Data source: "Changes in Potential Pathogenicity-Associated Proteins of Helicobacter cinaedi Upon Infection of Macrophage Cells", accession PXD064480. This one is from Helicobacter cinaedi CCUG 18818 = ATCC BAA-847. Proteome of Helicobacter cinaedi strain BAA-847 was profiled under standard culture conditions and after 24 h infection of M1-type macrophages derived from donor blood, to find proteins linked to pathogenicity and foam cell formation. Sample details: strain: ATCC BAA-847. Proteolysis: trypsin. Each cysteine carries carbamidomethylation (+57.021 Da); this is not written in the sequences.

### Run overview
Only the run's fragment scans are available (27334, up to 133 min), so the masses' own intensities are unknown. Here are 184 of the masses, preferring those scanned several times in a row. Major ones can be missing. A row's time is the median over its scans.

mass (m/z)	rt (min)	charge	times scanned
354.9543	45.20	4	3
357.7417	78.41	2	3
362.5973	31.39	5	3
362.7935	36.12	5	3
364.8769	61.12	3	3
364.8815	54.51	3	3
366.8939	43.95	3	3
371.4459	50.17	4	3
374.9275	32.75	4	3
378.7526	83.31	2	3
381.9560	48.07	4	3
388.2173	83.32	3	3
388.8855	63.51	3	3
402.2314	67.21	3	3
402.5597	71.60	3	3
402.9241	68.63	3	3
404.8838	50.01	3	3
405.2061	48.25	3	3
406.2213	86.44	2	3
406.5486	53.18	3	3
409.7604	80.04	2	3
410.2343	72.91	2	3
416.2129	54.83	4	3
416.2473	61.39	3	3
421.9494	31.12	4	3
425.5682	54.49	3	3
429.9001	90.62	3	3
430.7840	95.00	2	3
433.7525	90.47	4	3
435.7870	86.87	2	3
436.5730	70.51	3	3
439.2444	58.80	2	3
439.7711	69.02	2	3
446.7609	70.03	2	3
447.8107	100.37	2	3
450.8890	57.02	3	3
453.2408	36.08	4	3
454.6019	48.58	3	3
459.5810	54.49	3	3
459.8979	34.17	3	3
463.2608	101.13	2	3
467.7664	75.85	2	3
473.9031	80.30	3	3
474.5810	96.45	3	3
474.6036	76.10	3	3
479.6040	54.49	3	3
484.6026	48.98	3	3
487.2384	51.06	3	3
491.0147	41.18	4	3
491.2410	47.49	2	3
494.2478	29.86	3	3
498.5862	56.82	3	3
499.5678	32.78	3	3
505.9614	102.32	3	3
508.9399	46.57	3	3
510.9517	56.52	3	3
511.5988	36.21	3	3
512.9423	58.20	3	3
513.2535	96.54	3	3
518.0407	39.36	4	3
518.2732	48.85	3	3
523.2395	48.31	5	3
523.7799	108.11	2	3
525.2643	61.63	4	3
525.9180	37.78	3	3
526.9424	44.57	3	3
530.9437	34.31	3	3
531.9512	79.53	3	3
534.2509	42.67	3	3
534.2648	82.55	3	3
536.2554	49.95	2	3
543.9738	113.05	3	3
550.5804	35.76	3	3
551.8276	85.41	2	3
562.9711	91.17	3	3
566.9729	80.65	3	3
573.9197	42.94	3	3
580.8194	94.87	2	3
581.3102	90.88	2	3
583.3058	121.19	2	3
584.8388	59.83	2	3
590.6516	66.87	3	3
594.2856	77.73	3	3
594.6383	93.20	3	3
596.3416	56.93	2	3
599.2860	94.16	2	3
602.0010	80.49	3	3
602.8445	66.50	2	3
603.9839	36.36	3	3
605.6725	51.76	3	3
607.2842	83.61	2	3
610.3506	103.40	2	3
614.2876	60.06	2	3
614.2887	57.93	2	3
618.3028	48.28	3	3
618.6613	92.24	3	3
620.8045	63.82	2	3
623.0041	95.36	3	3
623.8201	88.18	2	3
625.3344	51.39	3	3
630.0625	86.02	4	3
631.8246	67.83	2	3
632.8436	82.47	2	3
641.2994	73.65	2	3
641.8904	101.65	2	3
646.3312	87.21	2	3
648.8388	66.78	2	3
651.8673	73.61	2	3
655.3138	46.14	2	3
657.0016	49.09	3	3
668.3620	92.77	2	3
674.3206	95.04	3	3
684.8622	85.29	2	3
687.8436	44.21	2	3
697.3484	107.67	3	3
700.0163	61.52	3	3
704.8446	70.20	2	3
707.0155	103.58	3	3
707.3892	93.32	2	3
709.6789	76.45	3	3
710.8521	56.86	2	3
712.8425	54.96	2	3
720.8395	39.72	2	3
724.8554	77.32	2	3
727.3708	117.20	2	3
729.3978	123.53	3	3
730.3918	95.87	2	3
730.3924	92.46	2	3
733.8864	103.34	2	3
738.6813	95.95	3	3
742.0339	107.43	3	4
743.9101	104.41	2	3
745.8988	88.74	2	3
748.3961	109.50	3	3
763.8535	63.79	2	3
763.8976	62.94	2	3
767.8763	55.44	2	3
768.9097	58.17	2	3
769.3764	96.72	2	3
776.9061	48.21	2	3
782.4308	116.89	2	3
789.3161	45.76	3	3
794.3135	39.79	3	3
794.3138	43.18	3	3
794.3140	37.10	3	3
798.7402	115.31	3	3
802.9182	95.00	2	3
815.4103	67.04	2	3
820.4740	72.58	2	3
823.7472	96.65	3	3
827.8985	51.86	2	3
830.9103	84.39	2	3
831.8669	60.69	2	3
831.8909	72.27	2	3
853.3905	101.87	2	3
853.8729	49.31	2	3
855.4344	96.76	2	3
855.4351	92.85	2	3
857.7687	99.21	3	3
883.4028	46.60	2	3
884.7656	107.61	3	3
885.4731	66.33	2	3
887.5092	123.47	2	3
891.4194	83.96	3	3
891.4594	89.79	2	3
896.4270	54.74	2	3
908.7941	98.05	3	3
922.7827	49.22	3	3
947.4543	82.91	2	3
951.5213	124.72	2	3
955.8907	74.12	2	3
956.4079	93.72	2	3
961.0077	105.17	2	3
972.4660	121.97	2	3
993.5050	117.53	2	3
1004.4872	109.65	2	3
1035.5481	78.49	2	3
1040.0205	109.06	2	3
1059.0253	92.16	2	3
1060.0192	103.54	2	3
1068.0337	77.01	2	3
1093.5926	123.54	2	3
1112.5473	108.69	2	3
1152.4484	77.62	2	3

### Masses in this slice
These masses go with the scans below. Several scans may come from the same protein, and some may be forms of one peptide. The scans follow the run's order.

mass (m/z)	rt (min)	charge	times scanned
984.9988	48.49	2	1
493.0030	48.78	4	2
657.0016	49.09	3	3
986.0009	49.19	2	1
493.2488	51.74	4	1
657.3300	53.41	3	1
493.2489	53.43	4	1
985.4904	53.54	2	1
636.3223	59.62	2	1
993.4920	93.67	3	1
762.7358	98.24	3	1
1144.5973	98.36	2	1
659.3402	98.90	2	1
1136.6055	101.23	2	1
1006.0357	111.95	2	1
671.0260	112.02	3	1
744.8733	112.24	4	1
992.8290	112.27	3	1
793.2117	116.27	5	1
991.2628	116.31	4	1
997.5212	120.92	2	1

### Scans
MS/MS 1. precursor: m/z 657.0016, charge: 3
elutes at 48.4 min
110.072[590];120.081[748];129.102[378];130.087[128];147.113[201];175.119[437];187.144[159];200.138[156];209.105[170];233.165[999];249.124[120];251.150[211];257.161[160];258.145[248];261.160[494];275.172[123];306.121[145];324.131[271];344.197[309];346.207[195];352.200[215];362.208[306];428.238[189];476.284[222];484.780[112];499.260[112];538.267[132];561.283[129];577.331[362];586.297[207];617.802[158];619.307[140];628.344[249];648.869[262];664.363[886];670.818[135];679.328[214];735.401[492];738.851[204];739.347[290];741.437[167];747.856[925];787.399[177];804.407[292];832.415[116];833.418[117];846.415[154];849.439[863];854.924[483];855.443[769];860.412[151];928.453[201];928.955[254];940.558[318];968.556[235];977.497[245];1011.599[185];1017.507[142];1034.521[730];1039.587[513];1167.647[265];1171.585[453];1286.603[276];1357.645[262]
Ion assignments: 175.119 = y1 +R | 476.284 = y4 +TTV | 577.331 = y5 +T | 664.363 = y6 +S | 735.401 = y7 +A | 849.439 = y8 +N | 977.497 = y9 +Q | 1034.521 = y10 +G | 1171.585 = y11 +H | 586.297 = y11(2+) | 1286.603 = y12 +D | 1357.645 = y13 +A | 679.328 = y13(2+) | 747.856 = y14(2+) +H | 804.407 = y15(2+) +L | 854.924 = y16(2+) +T | 928.453 = y17(2+) +F | 619.307 = y17(3+) | 261.160 = b2 +IF | 362.208 = b3 +T | 617.802 = b11(2+) | 257.161 = y2-NH3 | 832.415 = y8-NH3 | 1017.507 = y10-NH3 | 670.818 = y13-NH3(2+) | 739.347 = y14-NH3(2+) | 846.415 = y16-NH3(2+) | 344.197 = b3-H2O | 738.851 = b14-NH3(2+) | 233.165 = a2 | 209.105 = int. HA | 249.124 = int. FT | 251.150 = int. LH | 324.131 = int. HAD | 352.200 = int. TLH | 110.072 = imm. H | 120.081 = imm. F | 833.418 = y8-NH3 iso1 | 928.955 = y17(2+) iso1
Interpretation: IFTLHADHGQNASTTTVR (confidence 99%)
Likely interfering peptide: RLETQINIAQK (2+, m/z 657.38): 147.113 = y1 | 275.172 = y2 | 346.207 = y3 | 628.344 = b5 | 968.556 = b8 | 1039.587 = b9 | 1167.647 = b10

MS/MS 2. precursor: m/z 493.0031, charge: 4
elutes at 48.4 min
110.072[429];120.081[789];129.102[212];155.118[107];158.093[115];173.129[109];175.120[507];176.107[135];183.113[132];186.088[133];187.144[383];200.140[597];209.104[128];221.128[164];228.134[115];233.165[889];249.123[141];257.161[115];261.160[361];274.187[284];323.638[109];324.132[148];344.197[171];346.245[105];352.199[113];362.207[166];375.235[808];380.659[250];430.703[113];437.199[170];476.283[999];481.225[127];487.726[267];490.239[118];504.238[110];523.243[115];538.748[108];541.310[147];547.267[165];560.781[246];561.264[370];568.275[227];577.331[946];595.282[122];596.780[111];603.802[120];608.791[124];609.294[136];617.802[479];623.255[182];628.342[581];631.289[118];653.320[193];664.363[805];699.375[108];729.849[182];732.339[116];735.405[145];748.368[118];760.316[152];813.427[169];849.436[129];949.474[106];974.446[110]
The same neutral mass as scan 1, at another charge and at about the same time. Shared peaks include that scan's b3, b11(2+), y1, y4, y5, y6, y7 and y8.
Ion assignments: 175.120 = y1 +R | 274.187 = y2 +V | 375.235 = y3 +T | 476.283 = y4 +T | 577.331 = y5 +T | 664.363 = y6 +S | 735.405 = y7 +A | 849.436 = y8 +N | 261.160 = b2 +IF | 362.207 = b3 +T | 560.781 = b10(2+) | 617.802 = b11(2+) +N | 653.320 = b12(2+) +A | 158.093 = y1-NH3 | 257.161 = y2-NH3 | 344.197 = b3-H2O | 608.791 = b11-H2O(2+) | 609.294 = b11-NH3(2+) | 233.165 = a2 | 186.088 = int. GQ | 209.104 = int. HA | 221.128 = int. FT-CO | 249.123 = int. FT | 324.132 = int. HAD | 352.199 = int. TLH | 110.072 = imm. H | 120.081 = imm. F
Interpretation: IFTLHADHGQNASTTTVR (confidence 99%)

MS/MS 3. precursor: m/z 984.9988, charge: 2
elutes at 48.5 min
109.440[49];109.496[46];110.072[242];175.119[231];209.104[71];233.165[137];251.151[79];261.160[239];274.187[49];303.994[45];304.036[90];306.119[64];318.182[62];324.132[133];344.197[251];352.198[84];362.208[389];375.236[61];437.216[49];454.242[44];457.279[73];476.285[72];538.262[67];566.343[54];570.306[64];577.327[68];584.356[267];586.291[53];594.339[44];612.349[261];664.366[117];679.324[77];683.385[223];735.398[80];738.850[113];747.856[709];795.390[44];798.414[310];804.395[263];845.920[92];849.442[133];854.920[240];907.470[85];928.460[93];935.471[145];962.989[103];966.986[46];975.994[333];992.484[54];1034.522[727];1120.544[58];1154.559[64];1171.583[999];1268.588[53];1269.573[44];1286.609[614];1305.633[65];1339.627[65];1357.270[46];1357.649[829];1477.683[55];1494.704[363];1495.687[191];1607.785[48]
Same neutral mass as scan 1, in a different charge state and at about the same time. The peaks in common include scan 1's y11(2+), y12, y13, y13(2+), y14(2+), y15(2+), y16(2+) and y17(2+).
Ion assignments: 175.119 = y1 +R | 274.187 = y2 +V | 375.236 = y3 +T | 476.285 = y4 +T | 577.327 = y5 +T | 664.366 = y6 +S | 735.398 = y7 +A | 849.442 = y8 +N | 1034.522 = y10 +GQ | 1171.583 = y11 +H | 586.291 = y11(2+) | 1286.609 = y12 +D | 1357.649 = y13 +A | 679.324 = y13(2+) | 1494.704 = y14 +H | 747.856 = y14(2+) | 1607.785 = y15 +L | 804.395 = y15(2+) | 854.920 = y16(2+) +T | 928.460 = y17(2+) +F | 261.160 = b2 +IF | 362.208 = b3 +T | 612.349 = b5 +LH | 683.385 = b6 +A | 798.414 = b7 +D | 935.471 = b8 +H | 1120.544 = b10 +GQ | 1305.633 = b12 +NA | 1154.559 = y11-NH3 | 1268.588 = y12-H2O | 1269.573 = y12-NH3 | 1339.627 = y13-H2O | 1477.683 = y14-NH3 | 795.390 = y15-H2O(2+) | 845.920 = y16-H2O(2+) | 344.197 = b3-H2O | 457.279 = b4-H2O | 594.339 = b5-H2O | 738.850 = b14-NH3(2+) | 233.165 = a2 | 584.356 = a5 | 975.994 = parent-H2O(2+) | 209.104 = int. HA | 251.151 = int. LH | 324.132 = int. HAD | 352.198 = int. TLH | 437.216 = int. LHAD | 110.072 = imm. H
Interpretation: IFTLHADHGQNASTTTVR (confidence 99%)

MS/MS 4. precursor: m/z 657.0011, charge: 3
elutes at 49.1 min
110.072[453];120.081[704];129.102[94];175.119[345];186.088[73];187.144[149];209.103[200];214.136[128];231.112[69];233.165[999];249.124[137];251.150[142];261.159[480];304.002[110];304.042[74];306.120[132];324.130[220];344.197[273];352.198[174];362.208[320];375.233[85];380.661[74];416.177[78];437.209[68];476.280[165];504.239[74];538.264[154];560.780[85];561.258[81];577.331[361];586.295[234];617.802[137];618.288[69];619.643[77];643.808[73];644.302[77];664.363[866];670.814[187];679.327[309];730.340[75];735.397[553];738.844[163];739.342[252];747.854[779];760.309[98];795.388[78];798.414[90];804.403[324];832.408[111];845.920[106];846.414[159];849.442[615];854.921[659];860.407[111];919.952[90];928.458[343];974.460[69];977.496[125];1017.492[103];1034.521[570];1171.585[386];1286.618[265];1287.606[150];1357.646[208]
Same precursor as scan 1. Recurring here: that scan's y11(2+), y12, y13, y13(2+), y14(2+), y15(2+), y16(2+) and y17(2+).
Ion assignments: 175.119 = y1 +R | 375.233 = y3 +TV | 476.280 = y4 +T | 577.331 = y5 +T | 664.363 = y6 +S | 735.397 = y7 +A | 849.442 = y8 +N | 977.496 = y9 +Q | 1034.521 = y10 +G | 1171.585 = y11 +H | 586.295 = y11(2+) | 1286.618 = y12 +D | 643.808 = y12(2+) | 1357.646 = y13 +A | 679.327 = y13(2+) | 747.854 = y14(2+) +H | 804.403 = y15(2+) +L | 854.921 = y16(2+) +T | 928.458 = y17(2+) +F | 261.159 = b2 +IF | 362.208 = b3 +T | 798.414 = b7 | 560.780 = b10(2+) +HGQ | 617.802 = b11(2+) +N | 832.408 = y8-NH3 | 1017.492 = y10-NH3 | 670.814 = y13-NH3(2+) | 739.342 = y14-NH3(2+) | 795.388 = y15-H2O(2+) | 845.920 = y16-H2O(2+) | 846.414 = y16-NH3(2+) | 919.952 = y17-NH3(2+) | 344.197 = b3-H2O | 738.844 = b14-NH3(2+) | 233.165 = a2 | 186.088 = int. GQ | 209.103 = int. HA | 231.112 = int. FT-H2O | 249.124 = int. FT | 251.150 = int. LH | 324.130 = int. HAD | 352.198 = int. TLH | 110.072 = imm. H | 120.081 = imm. F
Interpretation: IFTLHADHGQNASTTTVR (confidence 99%)

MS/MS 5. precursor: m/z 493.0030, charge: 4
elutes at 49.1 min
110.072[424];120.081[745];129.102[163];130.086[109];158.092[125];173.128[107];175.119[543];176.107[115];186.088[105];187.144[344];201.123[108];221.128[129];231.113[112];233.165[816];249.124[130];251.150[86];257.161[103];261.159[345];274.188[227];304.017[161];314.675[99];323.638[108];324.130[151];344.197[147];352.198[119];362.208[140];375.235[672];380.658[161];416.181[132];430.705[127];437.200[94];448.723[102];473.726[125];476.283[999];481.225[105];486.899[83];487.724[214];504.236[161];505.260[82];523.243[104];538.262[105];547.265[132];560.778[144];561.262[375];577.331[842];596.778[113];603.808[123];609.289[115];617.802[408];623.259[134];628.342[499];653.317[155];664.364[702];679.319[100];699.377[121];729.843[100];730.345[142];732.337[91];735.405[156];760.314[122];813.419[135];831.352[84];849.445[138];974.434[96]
The same neutral mass as scan 1, in a different charge state. Recurring here: scan 1's b11(2+), y1, y4, y5, y6, y7, y8 and y13(2+).
Ion assignments: 175.119 = y1 +R | 274.188 = y2 +V | 375.235 = y3 +T | 476.283 = y4 +T | 577.331 = y5 +T | 664.364 = y6 +S | 735.405 = y7 +A | 849.445 = y8 +N | 679.319 = y13(2+) | 261.159 = b2 +IF | 362.208 = b3 +T | 560.778 = b10(2+) | 617.802 = b11(2+) +N | 653.317 = b12(2+) +A | 158.092 = y1-NH3 | 257.161 = y2-NH3 | 344.197 = b3-H2O | 609.289 = b11-NH3(2+) | 233.165 = a2 | 173.128 = int. TV-CO | 186.088 = int. GQ | 201.123 = int. TV | 221.128 = int. FT-CO | 231.113 = int. FT-H2O | 249.124 = int. FT | 251.150 = int. LH | 324.130 = int. HAD | 352.198 = int. TLH | 110.072 = imm. H | 120.081 = imm. F
Interpretation: IFTLHADHGQNASTTTVR (confidence 99%)

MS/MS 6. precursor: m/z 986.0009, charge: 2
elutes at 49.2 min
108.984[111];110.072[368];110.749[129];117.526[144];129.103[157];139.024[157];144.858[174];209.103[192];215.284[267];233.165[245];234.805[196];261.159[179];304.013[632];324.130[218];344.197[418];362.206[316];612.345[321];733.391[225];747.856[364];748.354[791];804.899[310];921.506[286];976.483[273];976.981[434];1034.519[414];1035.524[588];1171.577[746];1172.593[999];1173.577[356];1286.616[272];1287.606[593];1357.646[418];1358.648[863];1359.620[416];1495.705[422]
Ion assignments: 1034.519 = y10 | 1171.577 = y11 +H | 1286.616 = y12 +D | 1357.646 = y13 +A | 747.856 = y14(2+) +H | 261.159 = b2 +IF | 362.206 = b3 +T | 612.345 = b5 +LH | 344.197 = b3-H2O | 1287.606 = b12-H2O | 233.165 = a2 | 976.483 = parent-NH3(2+) | 324.130 = int. HAD | 110.072 = imm. H | 748.354 = y14(2+) iso1 | 976.981 = parent-NH3(2+) iso1 | 1035.524 = y10 iso1 | 1358.648 = y13 iso1
Interpretation: IFTLHADHGQNASTTTVR isolated at M+2 (confidence 90%)

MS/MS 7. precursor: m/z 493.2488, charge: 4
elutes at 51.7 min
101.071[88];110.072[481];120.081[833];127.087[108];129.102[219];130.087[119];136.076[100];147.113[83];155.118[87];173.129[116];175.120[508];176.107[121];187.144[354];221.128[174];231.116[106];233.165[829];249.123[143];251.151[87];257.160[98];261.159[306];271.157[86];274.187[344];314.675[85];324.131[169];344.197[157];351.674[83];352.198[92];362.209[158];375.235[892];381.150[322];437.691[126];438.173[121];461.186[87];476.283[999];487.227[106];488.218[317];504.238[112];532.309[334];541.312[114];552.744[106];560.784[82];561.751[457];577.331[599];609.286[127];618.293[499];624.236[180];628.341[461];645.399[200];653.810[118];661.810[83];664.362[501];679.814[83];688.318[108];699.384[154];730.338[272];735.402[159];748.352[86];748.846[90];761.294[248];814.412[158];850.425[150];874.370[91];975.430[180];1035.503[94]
Relative to scan 2, this peptide measures about 0.98 Da heavier. Recurring here: that scan's b10(2+), y1, y2, y3, y4, y5, y6 and y7. Moved by the same mass, divided by the ion's charge: scan 2's b11(2+) to 618.293, b12(2+) to 653.810, y8 to 850.425.
Ion assignments: 175.120 = y1 +R | 274.187 = y2 +V | 375.235 = y3 +T | 476.283 = y4 +T | 577.331 = y5 +T | 664.362 = y6 +S | 735.402 = y7 +A | 850.425 = y8 +N[Deamidated] | 1035.503 = y10 +GQ | 679.814 = y13(2+) +ADH | 748.352 = y14(2+) +H | 261.159 = b2 +IF | 362.209 = b3 +T | 560.784 = b10(2+) | 618.293 = b11(2+) +N[Deamidated] | 653.810 = b12(2+) +A | 257.160 = y2-NH3 | 344.197 = b3-H2O | 609.286 = b11-H2O(2+) | 688.318 = b13-H2O(2+) | 233.165 = a2 | 221.128 = int. FT-CO | 249.123 = int. FT | 251.151 = int. LH | 324.131 = int. HAD | 352.198 = int. TLH | 381.150 = int. ADHG | 438.173 = int. DHGQ | 461.186 = int. HADH | 101.071 = imm. Q | 110.072 = imm. H | 120.081 = imm. F
Interpretation: IFTLHADHGQN[Deamidated]ASTTTVR (confidence 99%)

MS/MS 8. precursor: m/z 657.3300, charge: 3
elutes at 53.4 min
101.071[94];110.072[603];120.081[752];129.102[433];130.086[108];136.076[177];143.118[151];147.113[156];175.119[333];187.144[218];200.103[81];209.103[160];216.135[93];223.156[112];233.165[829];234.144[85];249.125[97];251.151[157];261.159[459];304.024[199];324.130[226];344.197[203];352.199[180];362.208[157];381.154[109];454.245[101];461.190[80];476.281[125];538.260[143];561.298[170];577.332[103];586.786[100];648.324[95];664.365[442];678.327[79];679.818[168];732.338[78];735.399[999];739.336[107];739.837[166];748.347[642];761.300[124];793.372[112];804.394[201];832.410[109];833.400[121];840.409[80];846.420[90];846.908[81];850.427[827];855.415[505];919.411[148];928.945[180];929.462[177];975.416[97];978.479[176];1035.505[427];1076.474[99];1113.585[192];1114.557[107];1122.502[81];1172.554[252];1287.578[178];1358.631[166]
The same neutral mass as scan 7, in a different charge state, but 2 min later. The peaks in common include that scan's y4, y5, y6, y7, y8, y10, y13(2+) and y14(2+).
Ion assignments: 175.119 = y1 +R | 476.281 = y4 +TTV | 577.332 = y5 +T | 664.365 = y6 +S | 735.399 = y7 +A | 850.427 = y8 +N[Deamidated] | 978.479 = y9 +Q | 1035.505 = y10 +G | 1172.554 = y11 +H | 586.786 = y11(2+) | 1287.578 = y12 +D | 1358.631 = y13 +A | 679.818 = y13(2+) | 748.347 = y14(2+) +H | 855.415 = y16(2+) +TL | 928.945 = y17(2+) +F | 261.159 = b2 +IF | 362.208 = b3 +T | 832.410 = y8-H2O | 833.400 = y8-NH3 | 739.837 = y14-NH3(2+) | 846.908 = y16-NH3(2+) | 344.197 = b3-H2O | 739.336 = b14-NH3(2+) | 233.165 = a2 | 209.103 = int. HA | 223.156 = int. LH-CO | 249.125 = int. FT | 251.151 = int. LH | 324.130 = int. HAD | 352.199 = int. TLH | 381.154 = int. ADHG | 461.190 = int. HADH | 101.071 = imm. Q | 110.072 = imm. H | 120.081 = imm. F
Interpretation: IFTLHADHGQN[Deamidated]ASTTTVR (confidence 99%)

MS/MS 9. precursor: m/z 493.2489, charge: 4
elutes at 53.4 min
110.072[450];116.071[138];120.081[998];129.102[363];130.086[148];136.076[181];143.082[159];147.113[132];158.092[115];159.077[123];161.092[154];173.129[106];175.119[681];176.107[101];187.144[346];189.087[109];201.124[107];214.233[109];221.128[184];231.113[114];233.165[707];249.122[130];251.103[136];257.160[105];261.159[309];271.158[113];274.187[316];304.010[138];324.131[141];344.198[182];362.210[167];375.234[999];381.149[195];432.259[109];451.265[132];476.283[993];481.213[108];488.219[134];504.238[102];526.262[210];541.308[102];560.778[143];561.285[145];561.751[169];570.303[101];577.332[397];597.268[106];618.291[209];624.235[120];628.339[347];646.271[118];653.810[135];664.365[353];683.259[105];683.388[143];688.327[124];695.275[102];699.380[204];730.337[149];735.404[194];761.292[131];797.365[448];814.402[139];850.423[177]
The same precursor as scan 7, but 2 min later. Shared peaks include scan 7's y1, y2, y3, y4, y5, y6, y7 and y8.
Ion assignments: 175.119 = y1 +R | 274.187 = y2 +V | 375.234 = y3 +T | 476.283 = y4 +T | 577.332 = y5 +T | 664.365 = y6 +S | 735.404 = y7 +A | 850.423 = y8 +N[Deamidated] | 261.159 = b2 +IF | 362.210 = b3 +T | 683.388 = b6 +LHA | 560.778 = b10(2+) | 618.291 = b11(2+) +N[Deamidated] | 653.810 = b12(2+) +A | 158.092 = y1-NH3 | 257.160 = y2-NH3 | 344.198 = b3-H2O | 688.327 = b13-H2O(2+) | 233.165 = a2 | 159.077 = int. AS | 161.092 = int. ST-CO | 173.129 = int. TV-CO | 189.087 = int. ST | 201.124 = int. TV | 221.128 = int. FT-CO | 231.113 = int. FT-H2O | 249.122 = int. FT | 324.131 = int. HAD | 381.149 = int. ADHG | 110.072 = imm. H | 120.081 = imm. F | 561.285 = b10(2+) iso1
Interpretation: IFTLHADHGQN[Deamidated]ASTTTVR (confidence 98%)

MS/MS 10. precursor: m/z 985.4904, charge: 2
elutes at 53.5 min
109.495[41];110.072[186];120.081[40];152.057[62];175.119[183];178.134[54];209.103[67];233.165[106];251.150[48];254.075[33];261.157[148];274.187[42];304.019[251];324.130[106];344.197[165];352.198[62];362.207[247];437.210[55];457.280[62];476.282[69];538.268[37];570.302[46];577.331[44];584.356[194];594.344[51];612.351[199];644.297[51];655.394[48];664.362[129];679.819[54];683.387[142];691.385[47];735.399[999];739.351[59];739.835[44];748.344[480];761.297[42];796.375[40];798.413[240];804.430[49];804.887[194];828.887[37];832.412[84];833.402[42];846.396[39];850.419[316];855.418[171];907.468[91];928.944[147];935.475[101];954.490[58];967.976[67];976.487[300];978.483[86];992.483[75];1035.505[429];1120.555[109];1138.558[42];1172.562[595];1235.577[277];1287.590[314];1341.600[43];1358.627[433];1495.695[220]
Same neutral mass as scan 7, at another charge, but 2 min later. The peaks in common include that scan's y4, y5, y6, y7, y8, y10, y13(2+) and y14(2+).
Ion assignments: 175.119 = y1 +R | 274.187 = y2 +V | 476.282 = y4 +TT | 577.331 = y5 +T | 664.362 = y6 +S | 735.399 = y7 +A | 850.419 = y8 +N[Deamidated] | 978.483 = y9 +Q | 1035.505 = y10 +G | 1172.562 = y11 +H | 1287.590 = y12 +D | 644.297 = y12(2+) | 1358.627 = y13 +A | 679.819 = y13(2+) | 1495.695 = y14 +H | 748.344 = y14(2+) | 804.887 = y15(2+) +L | 855.418 = y16(2+) +T | 928.944 = y17(2+) +F | 261.157 = b2 +IF | 362.207 = b3 +T | 612.351 = b5 +LH | 683.387 = b6 +A | 798.413 = b7 +D | 935.475 = b8 +H | 1120.555 = b10 +GQ | 1235.577 = b11 +N[Deamidated] | 832.412 = y8-H2O | 833.402 = y8-NH3 | 1341.600 = y13-NH3 | 739.835 = y14-NH3(2+) | 796.375 = y15-NH3(2+) | 344.197 = b3-H2O | 457.280 = b4-H2O | 594.344 = b5-H2O | 233.165 = a2 | 584.356 = a5 | 655.394 = a6 | 976.487 = parent-H2O(2+) | 209.103 = int. HA | 251.150 = int. LH | 324.130 = int. HAD | 352.198 = int. TLH | 110.072 = imm. H | 120.081 = imm. F
Interpretation: IFTLHADHGQN[Deamidated]ASTTTVR (confidence 99%)

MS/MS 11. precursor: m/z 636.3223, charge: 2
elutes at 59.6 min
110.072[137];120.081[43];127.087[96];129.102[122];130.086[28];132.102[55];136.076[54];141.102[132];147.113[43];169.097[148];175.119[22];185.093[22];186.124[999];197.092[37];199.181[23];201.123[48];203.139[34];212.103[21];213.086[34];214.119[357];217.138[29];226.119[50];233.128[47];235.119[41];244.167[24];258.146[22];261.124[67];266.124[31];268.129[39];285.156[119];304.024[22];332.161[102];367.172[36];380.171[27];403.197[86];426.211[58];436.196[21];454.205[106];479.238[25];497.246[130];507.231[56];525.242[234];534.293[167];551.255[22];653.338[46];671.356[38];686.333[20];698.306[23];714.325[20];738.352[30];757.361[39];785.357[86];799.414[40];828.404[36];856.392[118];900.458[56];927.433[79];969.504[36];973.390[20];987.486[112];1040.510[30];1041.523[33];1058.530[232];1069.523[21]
Ion assignments: 132.102 = y1 +L | 203.139 = y2 +A | 534.293 = y5 +PYA | 671.356 = y6 +H | 799.414 = y8 +GA | 900.458 = y9 +T | 987.486 = y10 +S | 1058.530 = y11 +A | 214.119 = b2 +NV | 285.156 = b3 +A | 738.352 = b8 | 1040.510 = y11-H2O | 197.092 = b2-NH3 | 268.129 = b3-NH3 | 186.124 = a2 | 233.128 = int. PY-CO | 235.119 = int. HP | 258.146 = int. VAS | 261.124 = int. PY | 266.124 = int. GAH | 332.161 = int. PYA | 367.172 = int. TGAH | 403.197 = int. PYAA | 110.072 = imm. H | 136.076 = imm. Y
Interpretation: NVASTGAHPYAAL (confidence 99%)

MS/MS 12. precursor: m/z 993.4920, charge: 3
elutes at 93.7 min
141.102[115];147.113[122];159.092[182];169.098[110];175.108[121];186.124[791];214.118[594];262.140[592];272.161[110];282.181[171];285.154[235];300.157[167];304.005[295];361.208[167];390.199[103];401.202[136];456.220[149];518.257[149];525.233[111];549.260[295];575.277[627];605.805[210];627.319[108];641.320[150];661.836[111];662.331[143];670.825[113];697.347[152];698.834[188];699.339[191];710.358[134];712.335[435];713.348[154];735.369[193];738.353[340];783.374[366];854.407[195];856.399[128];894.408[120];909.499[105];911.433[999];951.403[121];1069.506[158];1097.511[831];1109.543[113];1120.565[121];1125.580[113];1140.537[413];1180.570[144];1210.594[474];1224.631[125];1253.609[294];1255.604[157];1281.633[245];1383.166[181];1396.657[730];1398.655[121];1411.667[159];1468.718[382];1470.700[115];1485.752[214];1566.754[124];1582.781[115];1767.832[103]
Ion assignments: 147.113 = y1 +K | 390.199 = y3 +NE | 518.257 = y5 +GA | 575.277 = y6 +G | 712.335 = y7 +H | 783.374 = y8 +A | 854.407 = y9 +A | 911.433 = y10 +G | 456.220 = y10(2+) | 1097.511 = y11 +W | 549.260 = y11(2+) | 1210.594 = y12 +L | 605.805 = y12(2+) | 1281.633 = y13 +A | 641.320 = y13(2+) | 1396.657 = y14 +N[Deamidated] | 698.834 = y14(2+) | 1566.754 = y16 +GI | 1120.565 = y23(2+) | 214.118 = b2 +NV | 285.154 = b3 +A | 738.353 = b8 | 1069.506 = b11 +PYA | 1140.537 = b12 +A | 627.319 = b13(2+) +L | 1468.718 = b16 +SAG | 894.408 = y10-NH3 | 1180.570 = y24-NH3(2+) | 697.347 = b15-H2O(2+) | 186.124 = a2 | 710.358 = a8 | 272.161 = int. ALS | 300.157 = int. IN[Deamidated]A | 159.092 = imm. W | 699.339 = y14(2+) iso1
Interpretation: NVASTGAHPYAALSAGIN[Deamidated]ALWGAAHGGANEK isolated at M+1 (confidence 90%)

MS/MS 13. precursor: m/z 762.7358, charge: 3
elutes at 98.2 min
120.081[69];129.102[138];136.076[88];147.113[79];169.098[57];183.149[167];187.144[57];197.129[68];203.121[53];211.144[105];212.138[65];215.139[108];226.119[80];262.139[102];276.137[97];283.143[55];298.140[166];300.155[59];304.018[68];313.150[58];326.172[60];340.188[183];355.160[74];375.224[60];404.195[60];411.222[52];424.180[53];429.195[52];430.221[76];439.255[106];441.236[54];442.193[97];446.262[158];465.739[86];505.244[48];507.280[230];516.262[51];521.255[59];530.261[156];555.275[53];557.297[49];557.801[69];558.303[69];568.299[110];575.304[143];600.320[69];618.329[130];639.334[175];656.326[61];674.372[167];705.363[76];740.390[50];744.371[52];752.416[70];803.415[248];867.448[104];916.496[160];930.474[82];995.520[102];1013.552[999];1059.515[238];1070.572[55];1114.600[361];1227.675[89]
Ion assignments: 147.113 = y1 +K | 262.139 = y2 +D | 375.224 = y3 +L | 446.262 = y4 +A | 575.304 = y5 +E | 674.372 = y6 +V | 803.415 = y7 +E | 916.496 = y8 +L | 1013.552 = y9 +P | 507.280 = y9(2+) | 1114.600 = y10 +T | 557.801 = y10(2+) | 1227.675 = y11 +I | 276.137 = b2 +M[Oxidation]K | 404.195 = b3 +Q | 505.244 = b4 +T | 618.329 = b5 +I | 705.363 = b6 +S | 430.221 = b8(2+) +GP | 930.474 = b9 +A | 465.739 = b9(2+) | 1059.515 = b10 +E | 530.261 = b10(2+) | 129.102 = y1-H2O | 557.297 = y5-H2O | 212.138 = b2-CH4SO | 600.320 = b5-H2O | 744.371 = b7-H2O | 995.520 = b10-CH4SO | 521.255 = b10-H2O(2+) | 169.098 = int. PA | 183.149 = int. PL-CO | 187.144 = int. TI-CO | 197.129 = int. TI-H2O | 211.144 = int. PL | 215.139 = int. TI | 226.119 = int. GPA | 298.140 = int. PAE | 300.155 = int. VEA | 313.150 = int. SGPA | 340.188 = int. PLE | 355.160 = int. GPAE | 411.222 = int. PAEI | 429.195 = int. EVEA | 439.255 = int. PLEV | 441.236 = int. EITP | 568.299 = int. PLEVE | 639.334 = int. PLEVEA | 558.303 = y10(2+) iso1
Interpretation: M[Oxidation]KQTISGPAEITPLEVEALDK (confidence 99%)

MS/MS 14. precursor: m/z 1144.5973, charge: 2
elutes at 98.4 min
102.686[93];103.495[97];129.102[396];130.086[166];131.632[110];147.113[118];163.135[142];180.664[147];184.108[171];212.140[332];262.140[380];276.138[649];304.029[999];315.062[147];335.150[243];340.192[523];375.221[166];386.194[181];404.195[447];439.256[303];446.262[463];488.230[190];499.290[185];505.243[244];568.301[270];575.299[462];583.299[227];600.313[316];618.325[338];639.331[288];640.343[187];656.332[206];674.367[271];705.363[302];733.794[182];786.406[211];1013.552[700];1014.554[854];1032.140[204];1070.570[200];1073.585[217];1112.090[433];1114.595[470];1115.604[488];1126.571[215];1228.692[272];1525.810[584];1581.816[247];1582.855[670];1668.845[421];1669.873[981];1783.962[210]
Ion assignments: 147.113 = y1 +K | 262.140 = y2 +D | 375.221 = y3 +L | 446.262 = y4 +A | 575.299 = y5 +E | 674.367 = y6 +V | 1013.552 = y9 +PLE | 1114.595 = y10 +T | 1581.816 = y15 | 1668.845 = y16 +S | 276.138 = b2 +M[Oxidation]K | 404.195 = b3 +Q | 505.243 = b4 +T | 618.325 = b5 +I | 705.363 = b6 +S | 129.102 = y1-H2O | 130.086 = y1-NH3 | 212.140 = b2-CH4SO | 600.313 = b5-H2O | 439.256 = int. PLEV | 639.331 = int. PLEVEA | 1014.554 = y9 iso1 | 1115.604 = y10 iso1
Interpretation: M[Oxidation]KQTISGPAEITPLEVEALDK isolated at M+2 (confidence 99%)

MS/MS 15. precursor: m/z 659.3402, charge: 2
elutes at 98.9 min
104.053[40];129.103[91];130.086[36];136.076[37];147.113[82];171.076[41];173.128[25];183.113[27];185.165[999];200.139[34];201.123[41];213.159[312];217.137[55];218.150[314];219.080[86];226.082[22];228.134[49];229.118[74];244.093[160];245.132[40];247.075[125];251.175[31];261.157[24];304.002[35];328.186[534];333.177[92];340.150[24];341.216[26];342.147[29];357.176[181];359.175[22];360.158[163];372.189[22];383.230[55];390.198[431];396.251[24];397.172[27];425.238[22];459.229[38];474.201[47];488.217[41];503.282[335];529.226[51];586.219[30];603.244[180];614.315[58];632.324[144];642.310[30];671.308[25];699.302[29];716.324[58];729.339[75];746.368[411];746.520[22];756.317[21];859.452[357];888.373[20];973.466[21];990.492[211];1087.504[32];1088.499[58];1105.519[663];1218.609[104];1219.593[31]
Ion assignments: 147.113 = y1 +K | 218.150 = y2 +A | 333.177 = y3 +D | 390.198 = y4 +G | 503.282 = y5 +I | 632.324 = y6 +E | 746.368 = y7 +N | 859.452 = y8 +L | 990.492 = y9 +M | 1105.519 = y10 +D | 1218.609 = y11 +L | 213.159 = b2 +VL | 328.186 = b3 +D | 459.229 = b4 +M | 129.103 = y1-H2O | 130.086 = y1-NH3 | 200.139 = y2-H2O | 201.123 = y2-NH3 | 372.189 = y4-H2O | 614.315 = y6-H2O | 729.339 = y7-NH3 | 973.466 = y9-NH3 | 1087.504 = y10-H2O | 1088.499 = y10-NH3 | 185.165 = a2 | 217.137 = int. ML-CO | 219.080 = int. DM-CO | 226.082 = int. NE-H2O | 228.134 = int. LN | 229.118 = int. LD | 244.093 = int. NE | 245.132 = int. ML | 247.075 = int. DM | 357.176 = int. LNE | 359.175 = int. MLN | 360.158 = int. LDM | 474.201 = int. DMLN | 488.217 = int. MLNE | 104.053 = imm. M
Interpretation: VLDMLNEIGDAK (confidence 99%)

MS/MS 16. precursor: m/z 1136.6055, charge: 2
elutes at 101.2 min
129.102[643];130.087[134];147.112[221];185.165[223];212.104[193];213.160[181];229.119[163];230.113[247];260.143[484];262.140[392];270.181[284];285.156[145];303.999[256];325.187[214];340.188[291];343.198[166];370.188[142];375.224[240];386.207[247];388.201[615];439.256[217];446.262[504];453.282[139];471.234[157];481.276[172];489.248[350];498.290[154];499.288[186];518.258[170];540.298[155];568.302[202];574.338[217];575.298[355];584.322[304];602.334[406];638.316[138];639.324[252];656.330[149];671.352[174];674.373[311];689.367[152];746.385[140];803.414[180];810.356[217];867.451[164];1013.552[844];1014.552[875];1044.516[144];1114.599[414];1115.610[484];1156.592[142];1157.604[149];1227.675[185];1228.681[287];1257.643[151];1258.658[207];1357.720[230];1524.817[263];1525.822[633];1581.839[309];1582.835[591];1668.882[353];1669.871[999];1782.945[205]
Ion assignments: 147.112 = y1 +K | 262.140 = y2 +D | 375.224 = y3 +L | 446.262 = y4 +A | 575.298 = y5 +E | 674.373 = y6 +V | 803.414 = y7 +E | 1013.552 = y9 +PL | 1114.599 = y10 +T | 1227.675 = y11 +I | 1524.817 = y14 +PAE | 1581.839 = y15 +G | 1668.882 = y16 +S | 260.143 = b2 +MK | 388.201 = b3 +Q | 489.248 = b4 +T | 602.334 = b5 +I | 689.367 = b6 +S | 746.385 = b7 +G | 1156.592 = b11 | 1257.643 = b12 +T | 129.102 = y1-H2O | 130.087 = y1-NH3 | 370.188 = b3-H2O | 471.234 = b4-H2O | 584.322 = b5-H2O | 671.352 = b6-H2O | 574.338 = a5 | 212.104 = int. QT-H2O | 229.119 = int. EV | 230.113 = int. QT | 325.187 = int. QTI-H2O | 340.188 = int. PLE | 343.198 = int. QTI | 439.256 = int. PLEV | 568.302 = int. PLEVE | 1014.552 = y9 iso1 | 1115.610 = y10 iso1 | 1157.604 = b11 iso1 | 1228.681 = y11 iso1 | 1525.822 = y14 iso1 | 1582.835 = y15 iso1 | 1669.871 = y16 iso1
Interpretation: MKQTISGPAEITPLEVEALDK isolated at M+2 (confidence 99%)

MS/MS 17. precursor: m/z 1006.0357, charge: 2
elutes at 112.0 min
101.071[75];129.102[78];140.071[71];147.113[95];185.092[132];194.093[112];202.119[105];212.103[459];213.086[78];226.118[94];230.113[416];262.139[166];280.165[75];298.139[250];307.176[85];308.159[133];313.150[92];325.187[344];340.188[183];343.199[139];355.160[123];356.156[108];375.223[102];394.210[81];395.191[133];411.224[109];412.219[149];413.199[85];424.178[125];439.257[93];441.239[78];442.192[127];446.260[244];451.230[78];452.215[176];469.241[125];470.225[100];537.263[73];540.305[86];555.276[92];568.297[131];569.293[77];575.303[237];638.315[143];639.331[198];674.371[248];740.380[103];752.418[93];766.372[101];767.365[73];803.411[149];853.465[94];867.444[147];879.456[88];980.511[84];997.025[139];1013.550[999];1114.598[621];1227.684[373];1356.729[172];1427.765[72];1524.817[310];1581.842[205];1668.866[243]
Against scan 13, the neutral mass is about 275.13 Da lighter. Shared peaks include scan 13's y3, y4, y5, y6, y7, y9, y10 and y11. Shifted by that mass: scan 13's b4 to 230.113 (b2 here), b5 to 343.199 (b3 here).
Ion assignments: 147.113 = y1 +K | 262.139 = y2 +D | 375.223 = y3 +L | 446.260 = y4 +A | 575.303 = y5 +E | 674.371 = y6 +V | 803.411 = y7 +E | 1013.550 = y9 +PL | 1114.598 = y10 +T | 1227.684 = y11 +I | 1356.729 = y12 +E | 1427.765 = y13 +A | 1524.817 = y14 +P | 1581.842 = y15 +G | 1668.866 = y16 +S | 230.113 = b2 +QT | 343.199 = b3 +I | 129.102 = y1-H2O | 212.103 = b2-H2O | 213.086 = b2-NH3 | 325.187 = b3-H2O | 412.219 = b4-H2O | 413.199 = b4-NH3 | 469.241 = b5-H2O | 470.225 = b5-NH3 | 638.315 = b7-NH3 | 766.372 = b8-H2O | 879.456 = b9-H2O | 980.511 = b10-H2O | 101.071 = a1 | 202.119 = a2 | 997.025 = parent-H2O(2+) | 226.118 = int. GPA | 298.139 = int. PAE | 313.150 = int. SGPA | 340.188 = int. PLE | 355.160 = int. GPAE | 411.224 = int. PAEI | 439.257 = int. PLEV | 568.297 = int. PLEVE | 639.331 = int. PLEVEA
Interpretation: QTISGPAEITPLEVEALDK (confidence 99%)

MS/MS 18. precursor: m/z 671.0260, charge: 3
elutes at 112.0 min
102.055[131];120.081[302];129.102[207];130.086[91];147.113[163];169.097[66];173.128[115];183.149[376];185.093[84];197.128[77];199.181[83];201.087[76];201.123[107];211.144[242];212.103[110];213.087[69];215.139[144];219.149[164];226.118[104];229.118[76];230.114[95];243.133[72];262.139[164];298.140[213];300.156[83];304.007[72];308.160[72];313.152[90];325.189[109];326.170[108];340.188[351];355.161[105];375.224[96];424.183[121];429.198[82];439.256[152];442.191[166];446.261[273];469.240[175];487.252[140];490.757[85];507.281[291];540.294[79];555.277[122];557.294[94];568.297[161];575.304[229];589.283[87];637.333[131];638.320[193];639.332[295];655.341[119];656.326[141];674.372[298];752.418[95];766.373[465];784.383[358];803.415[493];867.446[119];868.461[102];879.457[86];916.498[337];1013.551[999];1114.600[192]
Same neutral mass as scan 17, at another charge and at about the same time. Recurring here: scan 17's y2, y3, y4, y5, y6, y7, y9 and y10.
Ion assignments: 147.113 = y1 +K | 262.139 = y2 +D | 375.224 = y3 +L | 446.261 = y4 +A | 575.304 = y5 +E | 674.372 = y6 +V | 803.415 = y7 +E | 916.498 = y8 +L | 1013.551 = y9 +P | 507.281 = y9(2+) | 1114.600 = y10 +T | 230.114 = b2 +QT | 487.252 = b5 +ISG | 655.341 = b7 +PA | 784.383 = b8 +E | 129.102 = y1-H2O | 130.086 = y1-NH3 | 557.294 = y5-H2O | 212.103 = b2-H2O | 213.087 = b2-NH3 | 325.189 = b3-H2O | 326.170 = b3-NH3 | 469.240 = b5-H2O | 637.333 = b7-H2O | 638.320 = b7-NH3 | 766.373 = b8-H2O | 879.457 = b9-H2O | 169.097 = int. PA | 173.128 = int. IS-CO | 183.149 = int. PL-CO | 197.128 = int. TI-H2O | 201.087 = int. AE | 201.123 = int. IS | 211.144 = int. PL | 215.139 = int. TI | 226.118 = int. GPA | 229.118 = int. EV | 243.133 = int. EI | 298.140 = int. PAE | 300.156 = int. VEA | 313.152 = int. SGPA | 340.188 = int. PLE | 355.161 = int. GPAE | 429.198 = int. EVEA | 439.256 = int. PLEV | 568.297 = int. PLEVE | 639.332 = int. PLEVEA | 102.055 = imm. E
Interpretation: QTISGPAEITPLEVEALDK (confidence 99%)

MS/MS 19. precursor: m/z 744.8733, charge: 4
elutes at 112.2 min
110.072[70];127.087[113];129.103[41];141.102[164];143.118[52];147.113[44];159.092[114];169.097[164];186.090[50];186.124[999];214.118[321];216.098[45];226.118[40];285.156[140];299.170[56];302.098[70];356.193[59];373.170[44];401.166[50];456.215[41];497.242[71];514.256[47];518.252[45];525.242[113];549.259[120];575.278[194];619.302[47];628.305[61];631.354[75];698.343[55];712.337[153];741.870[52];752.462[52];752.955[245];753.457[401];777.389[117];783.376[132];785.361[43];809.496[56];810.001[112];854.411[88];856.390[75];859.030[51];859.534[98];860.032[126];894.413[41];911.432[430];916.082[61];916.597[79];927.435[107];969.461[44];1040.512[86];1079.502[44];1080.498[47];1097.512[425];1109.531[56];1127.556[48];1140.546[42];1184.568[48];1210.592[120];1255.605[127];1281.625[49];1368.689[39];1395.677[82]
Ion assignments: 147.113 = y1 +K | 518.252 = y5 | 575.278 = y6 +G | 712.337 = y7 +H | 783.376 = y8 +A | 854.411 = y9 +A | 911.432 = y10 +G | 456.215 = y10(2+) | 1097.512 = y11 +W | 549.259 = y11(2+) | 1210.592 = y12 +L | 1281.625 = y13 +A | 1395.677 = y14 +N | 698.343 = y14(2+) | 214.118 = b2 +NV | 285.156 = b3 +A | 1140.546 = b12 | 129.103 = y1-H2O | 373.170 = y3-NH3 | 894.413 = y10-NH3 | 1079.502 = y11-H2O | 186.124 = a2 | 216.098 = int. SAG | 299.170 = int. INA | 356.193 = int. AGIN | 110.072 = imm. H | 159.092 = imm. W | 1080.498 = y11-H2O iso1
Interpretation: NVASTGAHPYAALSAGINALWGAAHGGANEK (confidence 90%)

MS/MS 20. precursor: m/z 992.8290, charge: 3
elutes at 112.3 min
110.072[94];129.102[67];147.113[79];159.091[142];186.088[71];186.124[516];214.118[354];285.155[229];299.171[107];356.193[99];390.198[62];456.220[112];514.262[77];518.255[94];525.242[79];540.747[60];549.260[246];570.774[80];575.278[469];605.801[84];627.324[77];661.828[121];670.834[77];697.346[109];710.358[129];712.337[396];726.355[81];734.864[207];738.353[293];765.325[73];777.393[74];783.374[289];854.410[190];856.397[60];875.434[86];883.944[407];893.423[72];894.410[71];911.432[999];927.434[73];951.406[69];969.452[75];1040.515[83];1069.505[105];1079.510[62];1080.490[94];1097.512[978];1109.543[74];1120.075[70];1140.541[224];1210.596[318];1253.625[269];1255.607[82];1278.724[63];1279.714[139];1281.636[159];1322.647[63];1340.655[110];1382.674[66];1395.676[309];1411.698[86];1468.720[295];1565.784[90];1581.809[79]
The same neutral mass as scan 19, at another charge and at about the same time. Shared peaks include scan 19's y9, y10, y10(2+), y11, y11(2+), y12, y13 and y14.
Ion assignments: 147.113 = y1 +K | 390.198 = y3 +NE | 518.255 = y5 +GA | 575.278 = y6 +G | 712.337 = y7 +H | 783.374 = y8 +A | 854.410 = y9 +A | 911.432 = y10 +G | 456.220 = y10(2+) | 1097.512 = y11 +W | 549.260 = y11(2+) | 1210.596 = y12 +L | 605.801 = y12(2+) | 1281.636 = y13 +A | 1395.676 = y14 +N | 1565.784 = y16 +GI | 1120.075 = y23(2+) | 214.118 = b2 +NV | 285.155 = b3 +A | 738.353 = b8 | 1069.505 = b11 +PYA | 1140.541 = b12 +A | 570.774 = b12(2+) | 1253.625 = b13 +L | 1340.655 = b14 +S | 670.834 = b14(2+) | 1411.698 = b15 +A | 1468.720 = b16 +G | 734.864 = b16(2+) | 1581.809 = b17 +I | 883.944 = b19(2+) +NA | 129.102 = y1-H2O | 893.423 = y10-H2O | 894.410 = y10-NH3 | 1079.510 = y11-H2O | 1080.490 = y11-NH3 | 540.747 = y11-NH3(2+) | 1322.647 = b14-H2O | 661.828 = b14-H2O(2+) | 697.346 = b15-H2O(2+) | 726.355 = b16-NH3(2+) | 875.434 = b19-NH3(2+) | 186.124 = a2 | 710.358 = a8 | 186.088 = int. NA | 299.171 = int. INA | 356.193 = int. AGIN | 110.072 = imm. H | 159.091 = imm. W
Interpretation: NVASTGAHPYAALSAGINALWGAAHGGANEK (confidence 99%)

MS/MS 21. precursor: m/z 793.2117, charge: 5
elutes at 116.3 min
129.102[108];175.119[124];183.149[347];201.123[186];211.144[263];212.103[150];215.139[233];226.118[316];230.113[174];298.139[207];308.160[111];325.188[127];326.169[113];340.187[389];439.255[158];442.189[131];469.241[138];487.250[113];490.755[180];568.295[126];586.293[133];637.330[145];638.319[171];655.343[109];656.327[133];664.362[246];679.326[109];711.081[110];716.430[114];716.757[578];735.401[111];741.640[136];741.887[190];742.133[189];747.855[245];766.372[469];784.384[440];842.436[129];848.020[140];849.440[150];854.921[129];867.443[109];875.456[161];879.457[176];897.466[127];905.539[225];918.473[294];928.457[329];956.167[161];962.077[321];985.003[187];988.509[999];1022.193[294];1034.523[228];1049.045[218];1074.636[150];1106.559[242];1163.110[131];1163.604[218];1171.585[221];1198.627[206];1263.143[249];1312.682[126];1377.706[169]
Ion assignments: 175.119 = y1 +R | 664.362 = y6 | 735.401 = y7 +A | 849.440 = y8 +N | 1034.523 = y10 +GQ | 1171.585 = y11 +H | 586.293 = y11(2+) | 679.326 = y13(2+) +AD | 747.855 = y14(2+) +H | 854.921 = y16(2+) +TL | 928.457 = y17(2+) +F | 985.003 = y18(2+) +I | 1049.045 = y19(2+) +K | 1106.559 = y20(2+) +D | 1163.110 = y21(2+) +L | 1198.627 = y22(2+) +A | 1263.143 = y23(2+) +E | 842.436 = y23(3+) | 1312.682 = y24(2+) +V | 875.456 = y24(3+) | 918.473 = y25(3+) +E | 956.167 = y26(3+) +L | 988.509 = y27(3+) +P | 1022.193 = y28(3+) +T | 230.113 = b2 +QT | 487.250 = b5 +ISG | 655.343 = b7 +PA | 784.384 = b8 +E | 897.466 = b9 +I | 212.103 = b2-H2O | 325.188 = b3-H2O | 326.169 = b3-NH3 | 469.241 = b5-H2O | 637.330 = b7-H2O | 638.319 = b7-NH3 | 766.372 = b8-H2O | 879.457 = b9-H2O | 183.149 = int. PL-CO | 201.123 = int. IS | 211.144 = int. PL | 215.139 = int. TI | 226.118 = int. GPA | 298.139 = int. PAE | 340.187 = int. PLE | 439.255 = int. PLEV | 568.295 = int. PLEVE | 1163.604 = y21(2+) iso1
Interpretation: QTISGPAEITPLEVEALDKIFTLHADHGQNASTTTVR isolated at M+1 (confidence 99%)

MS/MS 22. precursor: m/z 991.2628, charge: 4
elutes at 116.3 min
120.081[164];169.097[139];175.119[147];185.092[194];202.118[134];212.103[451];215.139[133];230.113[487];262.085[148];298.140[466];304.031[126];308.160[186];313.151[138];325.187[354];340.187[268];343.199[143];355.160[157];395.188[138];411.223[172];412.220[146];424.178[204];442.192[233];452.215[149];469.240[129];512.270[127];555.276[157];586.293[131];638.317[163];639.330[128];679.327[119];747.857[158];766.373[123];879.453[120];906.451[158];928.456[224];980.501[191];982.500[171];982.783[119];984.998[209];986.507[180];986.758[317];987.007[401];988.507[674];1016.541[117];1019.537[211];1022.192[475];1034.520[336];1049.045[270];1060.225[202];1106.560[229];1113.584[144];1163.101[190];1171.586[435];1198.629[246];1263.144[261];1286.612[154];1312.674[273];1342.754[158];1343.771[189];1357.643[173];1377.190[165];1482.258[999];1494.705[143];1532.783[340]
Ion assignments: 175.119 = y1 +R | 1034.520 = y10 | 1171.586 = y11 +H | 586.293 = y11(2+) | 1286.612 = y12 +D | 1357.643 = y13 +A | 679.327 = y13(2+) | 1494.705 = y14 +H | 747.857 = y14(2+) | 928.456 = y17(2+) +FTL | 984.998 = y18(2+) +I | 1049.045 = y19(2+) +K | 1106.560 = y20(2+) +D | 1163.101 = y21(2+) +L | 1198.629 = y22(2+) +A | 1263.144 = y23(2+) +E | 1312.674 = y24(2+) +V | 1377.190 = y25(2+) +E | 1482.258 = y27(2+) +PL | 988.507 = y27(3+) | 1532.783 = y28(2+) +T | 1022.192 = y28(3+) | 230.113 = b2 +QT | 343.199 = b3 +I | 212.103 = b2-H2O | 325.187 = b3-H2O | 412.220 = b4-H2O | 469.240 = b5-H2O | 638.317 = b7-NH3 | 766.373 = b8-H2O | 879.453 = b9-H2O | 980.501 = b10-H2O | 202.118 = a2 | 986.507 = parent-H2O(4+) | 986.758 = parent-NH3(4+) | 169.097 = int. PA | 215.139 = int. TI | 298.140 = int. PAE | 313.151 = int. SGPA | 340.187 = int. PLE | 355.160 = int. GPAE | 411.223 = int. PAEI | 512.270 = int. PAEIT | 639.330 = int. PLEVEA | 120.081 = imm. F | 987.007 = parent-NH3(4+) iso1
Interpretation: QTISGPAEITPLEVEALDKIFTLHADHGQNASTTTVR isolated at M+1 (confidence 99%)

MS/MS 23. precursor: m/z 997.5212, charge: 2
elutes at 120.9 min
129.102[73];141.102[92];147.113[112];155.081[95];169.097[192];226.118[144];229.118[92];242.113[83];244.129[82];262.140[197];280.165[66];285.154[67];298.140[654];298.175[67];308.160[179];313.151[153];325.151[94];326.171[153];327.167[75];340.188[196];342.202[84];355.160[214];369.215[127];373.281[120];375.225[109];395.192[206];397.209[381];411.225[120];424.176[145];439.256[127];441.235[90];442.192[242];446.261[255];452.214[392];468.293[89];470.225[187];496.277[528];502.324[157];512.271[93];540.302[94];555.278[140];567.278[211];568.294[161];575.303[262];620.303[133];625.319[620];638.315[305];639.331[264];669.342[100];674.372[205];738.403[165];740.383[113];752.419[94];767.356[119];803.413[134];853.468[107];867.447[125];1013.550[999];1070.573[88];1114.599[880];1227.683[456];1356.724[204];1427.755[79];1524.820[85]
Relative to scan 18, the neutral mass is about 17.03 Da lighter. Shared peaks include that scan's y2, y3, y4, y5, y6, y7, y9 and y10. Shifted by that mass: scan 18's b5 to 470.225, b7 to 638.315, b8 to 767.356.
Ion assignments: 147.113 = y1 +K | 262.140 = y2 +D | 375.225 = y3 +L | 446.261 = y4 +A | 575.303 = y5 +E | 674.372 = y6 +V | 803.413 = y7 +E | 1013.550 = y9 +PL | 1114.599 = y10 +T | 1227.683 = y11 +I | 1356.724 = y12 +E | 1427.755 = y13 +A | 1524.820 = y14 +P | 326.171 = b3 +[Gln->pyro-Glu]-QTI | 470.225 = b5 +SG | 567.278 = b6 +P | 638.315 = b7 +A | 767.356 = b8 +E | 129.102 = y1-H2O | 244.129 = y2-H2O | 308.160 = b3-H2O | 395.192 = b4-H2O | 452.214 = b5-H2O | 620.303 = b7-H2O | 298.175 = a3 | 141.102 = int. PA-CO | 155.081 = int. GP | 169.097 = int. PA | 226.118 = int. GPA | 229.118 = int. EV | 242.113 = int. SGP | 298.140 = int. PAE | 313.151 = int. SGPA | 340.188 = int. PLE | 342.202 = int. LEV | 355.160 = int. GPAE | 411.225 = int. PAEI | 439.256 = int. PLEV | 441.235 = int. EITP | 512.271 = int. PAEIT | 568.294 = int. PLEVE | 639.331 = int. PLEVEA
Interpretation: [Gln->pyro-Glu]-QTISGPAEITPLEVEALDK (confidence 99%)

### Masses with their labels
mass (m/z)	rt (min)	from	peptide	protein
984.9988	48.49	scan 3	IFTLHADHGQNASTTTVR	gltA
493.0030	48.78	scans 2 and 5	IFTLHADHGQNASTTTVR	gltA
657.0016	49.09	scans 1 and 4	IFTLHADHGQNASTTTVR	gltA
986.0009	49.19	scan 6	IFTLHADHGQNASTTTVR isolated at M+2	gltA
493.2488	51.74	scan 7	IFTLHADHGQN[Deamidated]ASTTTVR	gltA
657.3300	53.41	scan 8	IFTLHADHGQN[Deamidated]ASTTTVR	gltA
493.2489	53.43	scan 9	IFTLHADHGQN[Deamidated]ASTTTVR	gltA
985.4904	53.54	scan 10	IFTLHADHGQN[Deamidated]ASTTTVR	gltA
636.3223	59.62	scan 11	NVASTGAHPYAAL	gltA
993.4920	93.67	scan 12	NVASTGAHPYAALSAGIN[Deamidated]ALWGAAHGGANEK isolated at M+1	gltA
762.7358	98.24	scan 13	M[Oxidation]KQTISGPAEITPLEVEALDK	gltA
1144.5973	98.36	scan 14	M[Oxidation]KQTISGPAEITPLEVEALDK isolated at M+2	gltA
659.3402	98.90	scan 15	VLDMLNEIGDAK	gltA
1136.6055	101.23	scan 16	MKQTISGPAEITPLEVEALDK isolated at M+2	gltA
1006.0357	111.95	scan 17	QTISGPAEITPLEVEALDK	gltA
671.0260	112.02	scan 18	QTISGPAEITPLEVEALDK	gltA
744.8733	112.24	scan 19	NVASTGAHPYAALSAGINALWGAAHGGANEK	gltA
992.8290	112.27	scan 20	NVASTGAHPYAALSAGINALWGAAHGGANEK	gltA
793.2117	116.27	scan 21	QTISGPAEITPLEVEALDKIFTLHADHGQNASTTTVR isolated at M+1	gltA
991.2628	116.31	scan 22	QTISGPAEITPLEVEALDKIFTLHADHGQNASTTTVR isolated at M+1	gltA
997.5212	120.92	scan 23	[Gln->pyro-Glu]-QTISGPAEITPLEVEALDK	gltA

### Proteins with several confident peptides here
- Scans 1, 2, 3, 4, 5, 6, 7, 8, 9, 10, 11, 12, 13, 14, 15, 16, 17, 18, 19, 20, 21, 22 and 23: 7 peptides of Citrate synthase (gltA, A0AAI8ML63). These scans cover residues 211-292 of its 427 residues.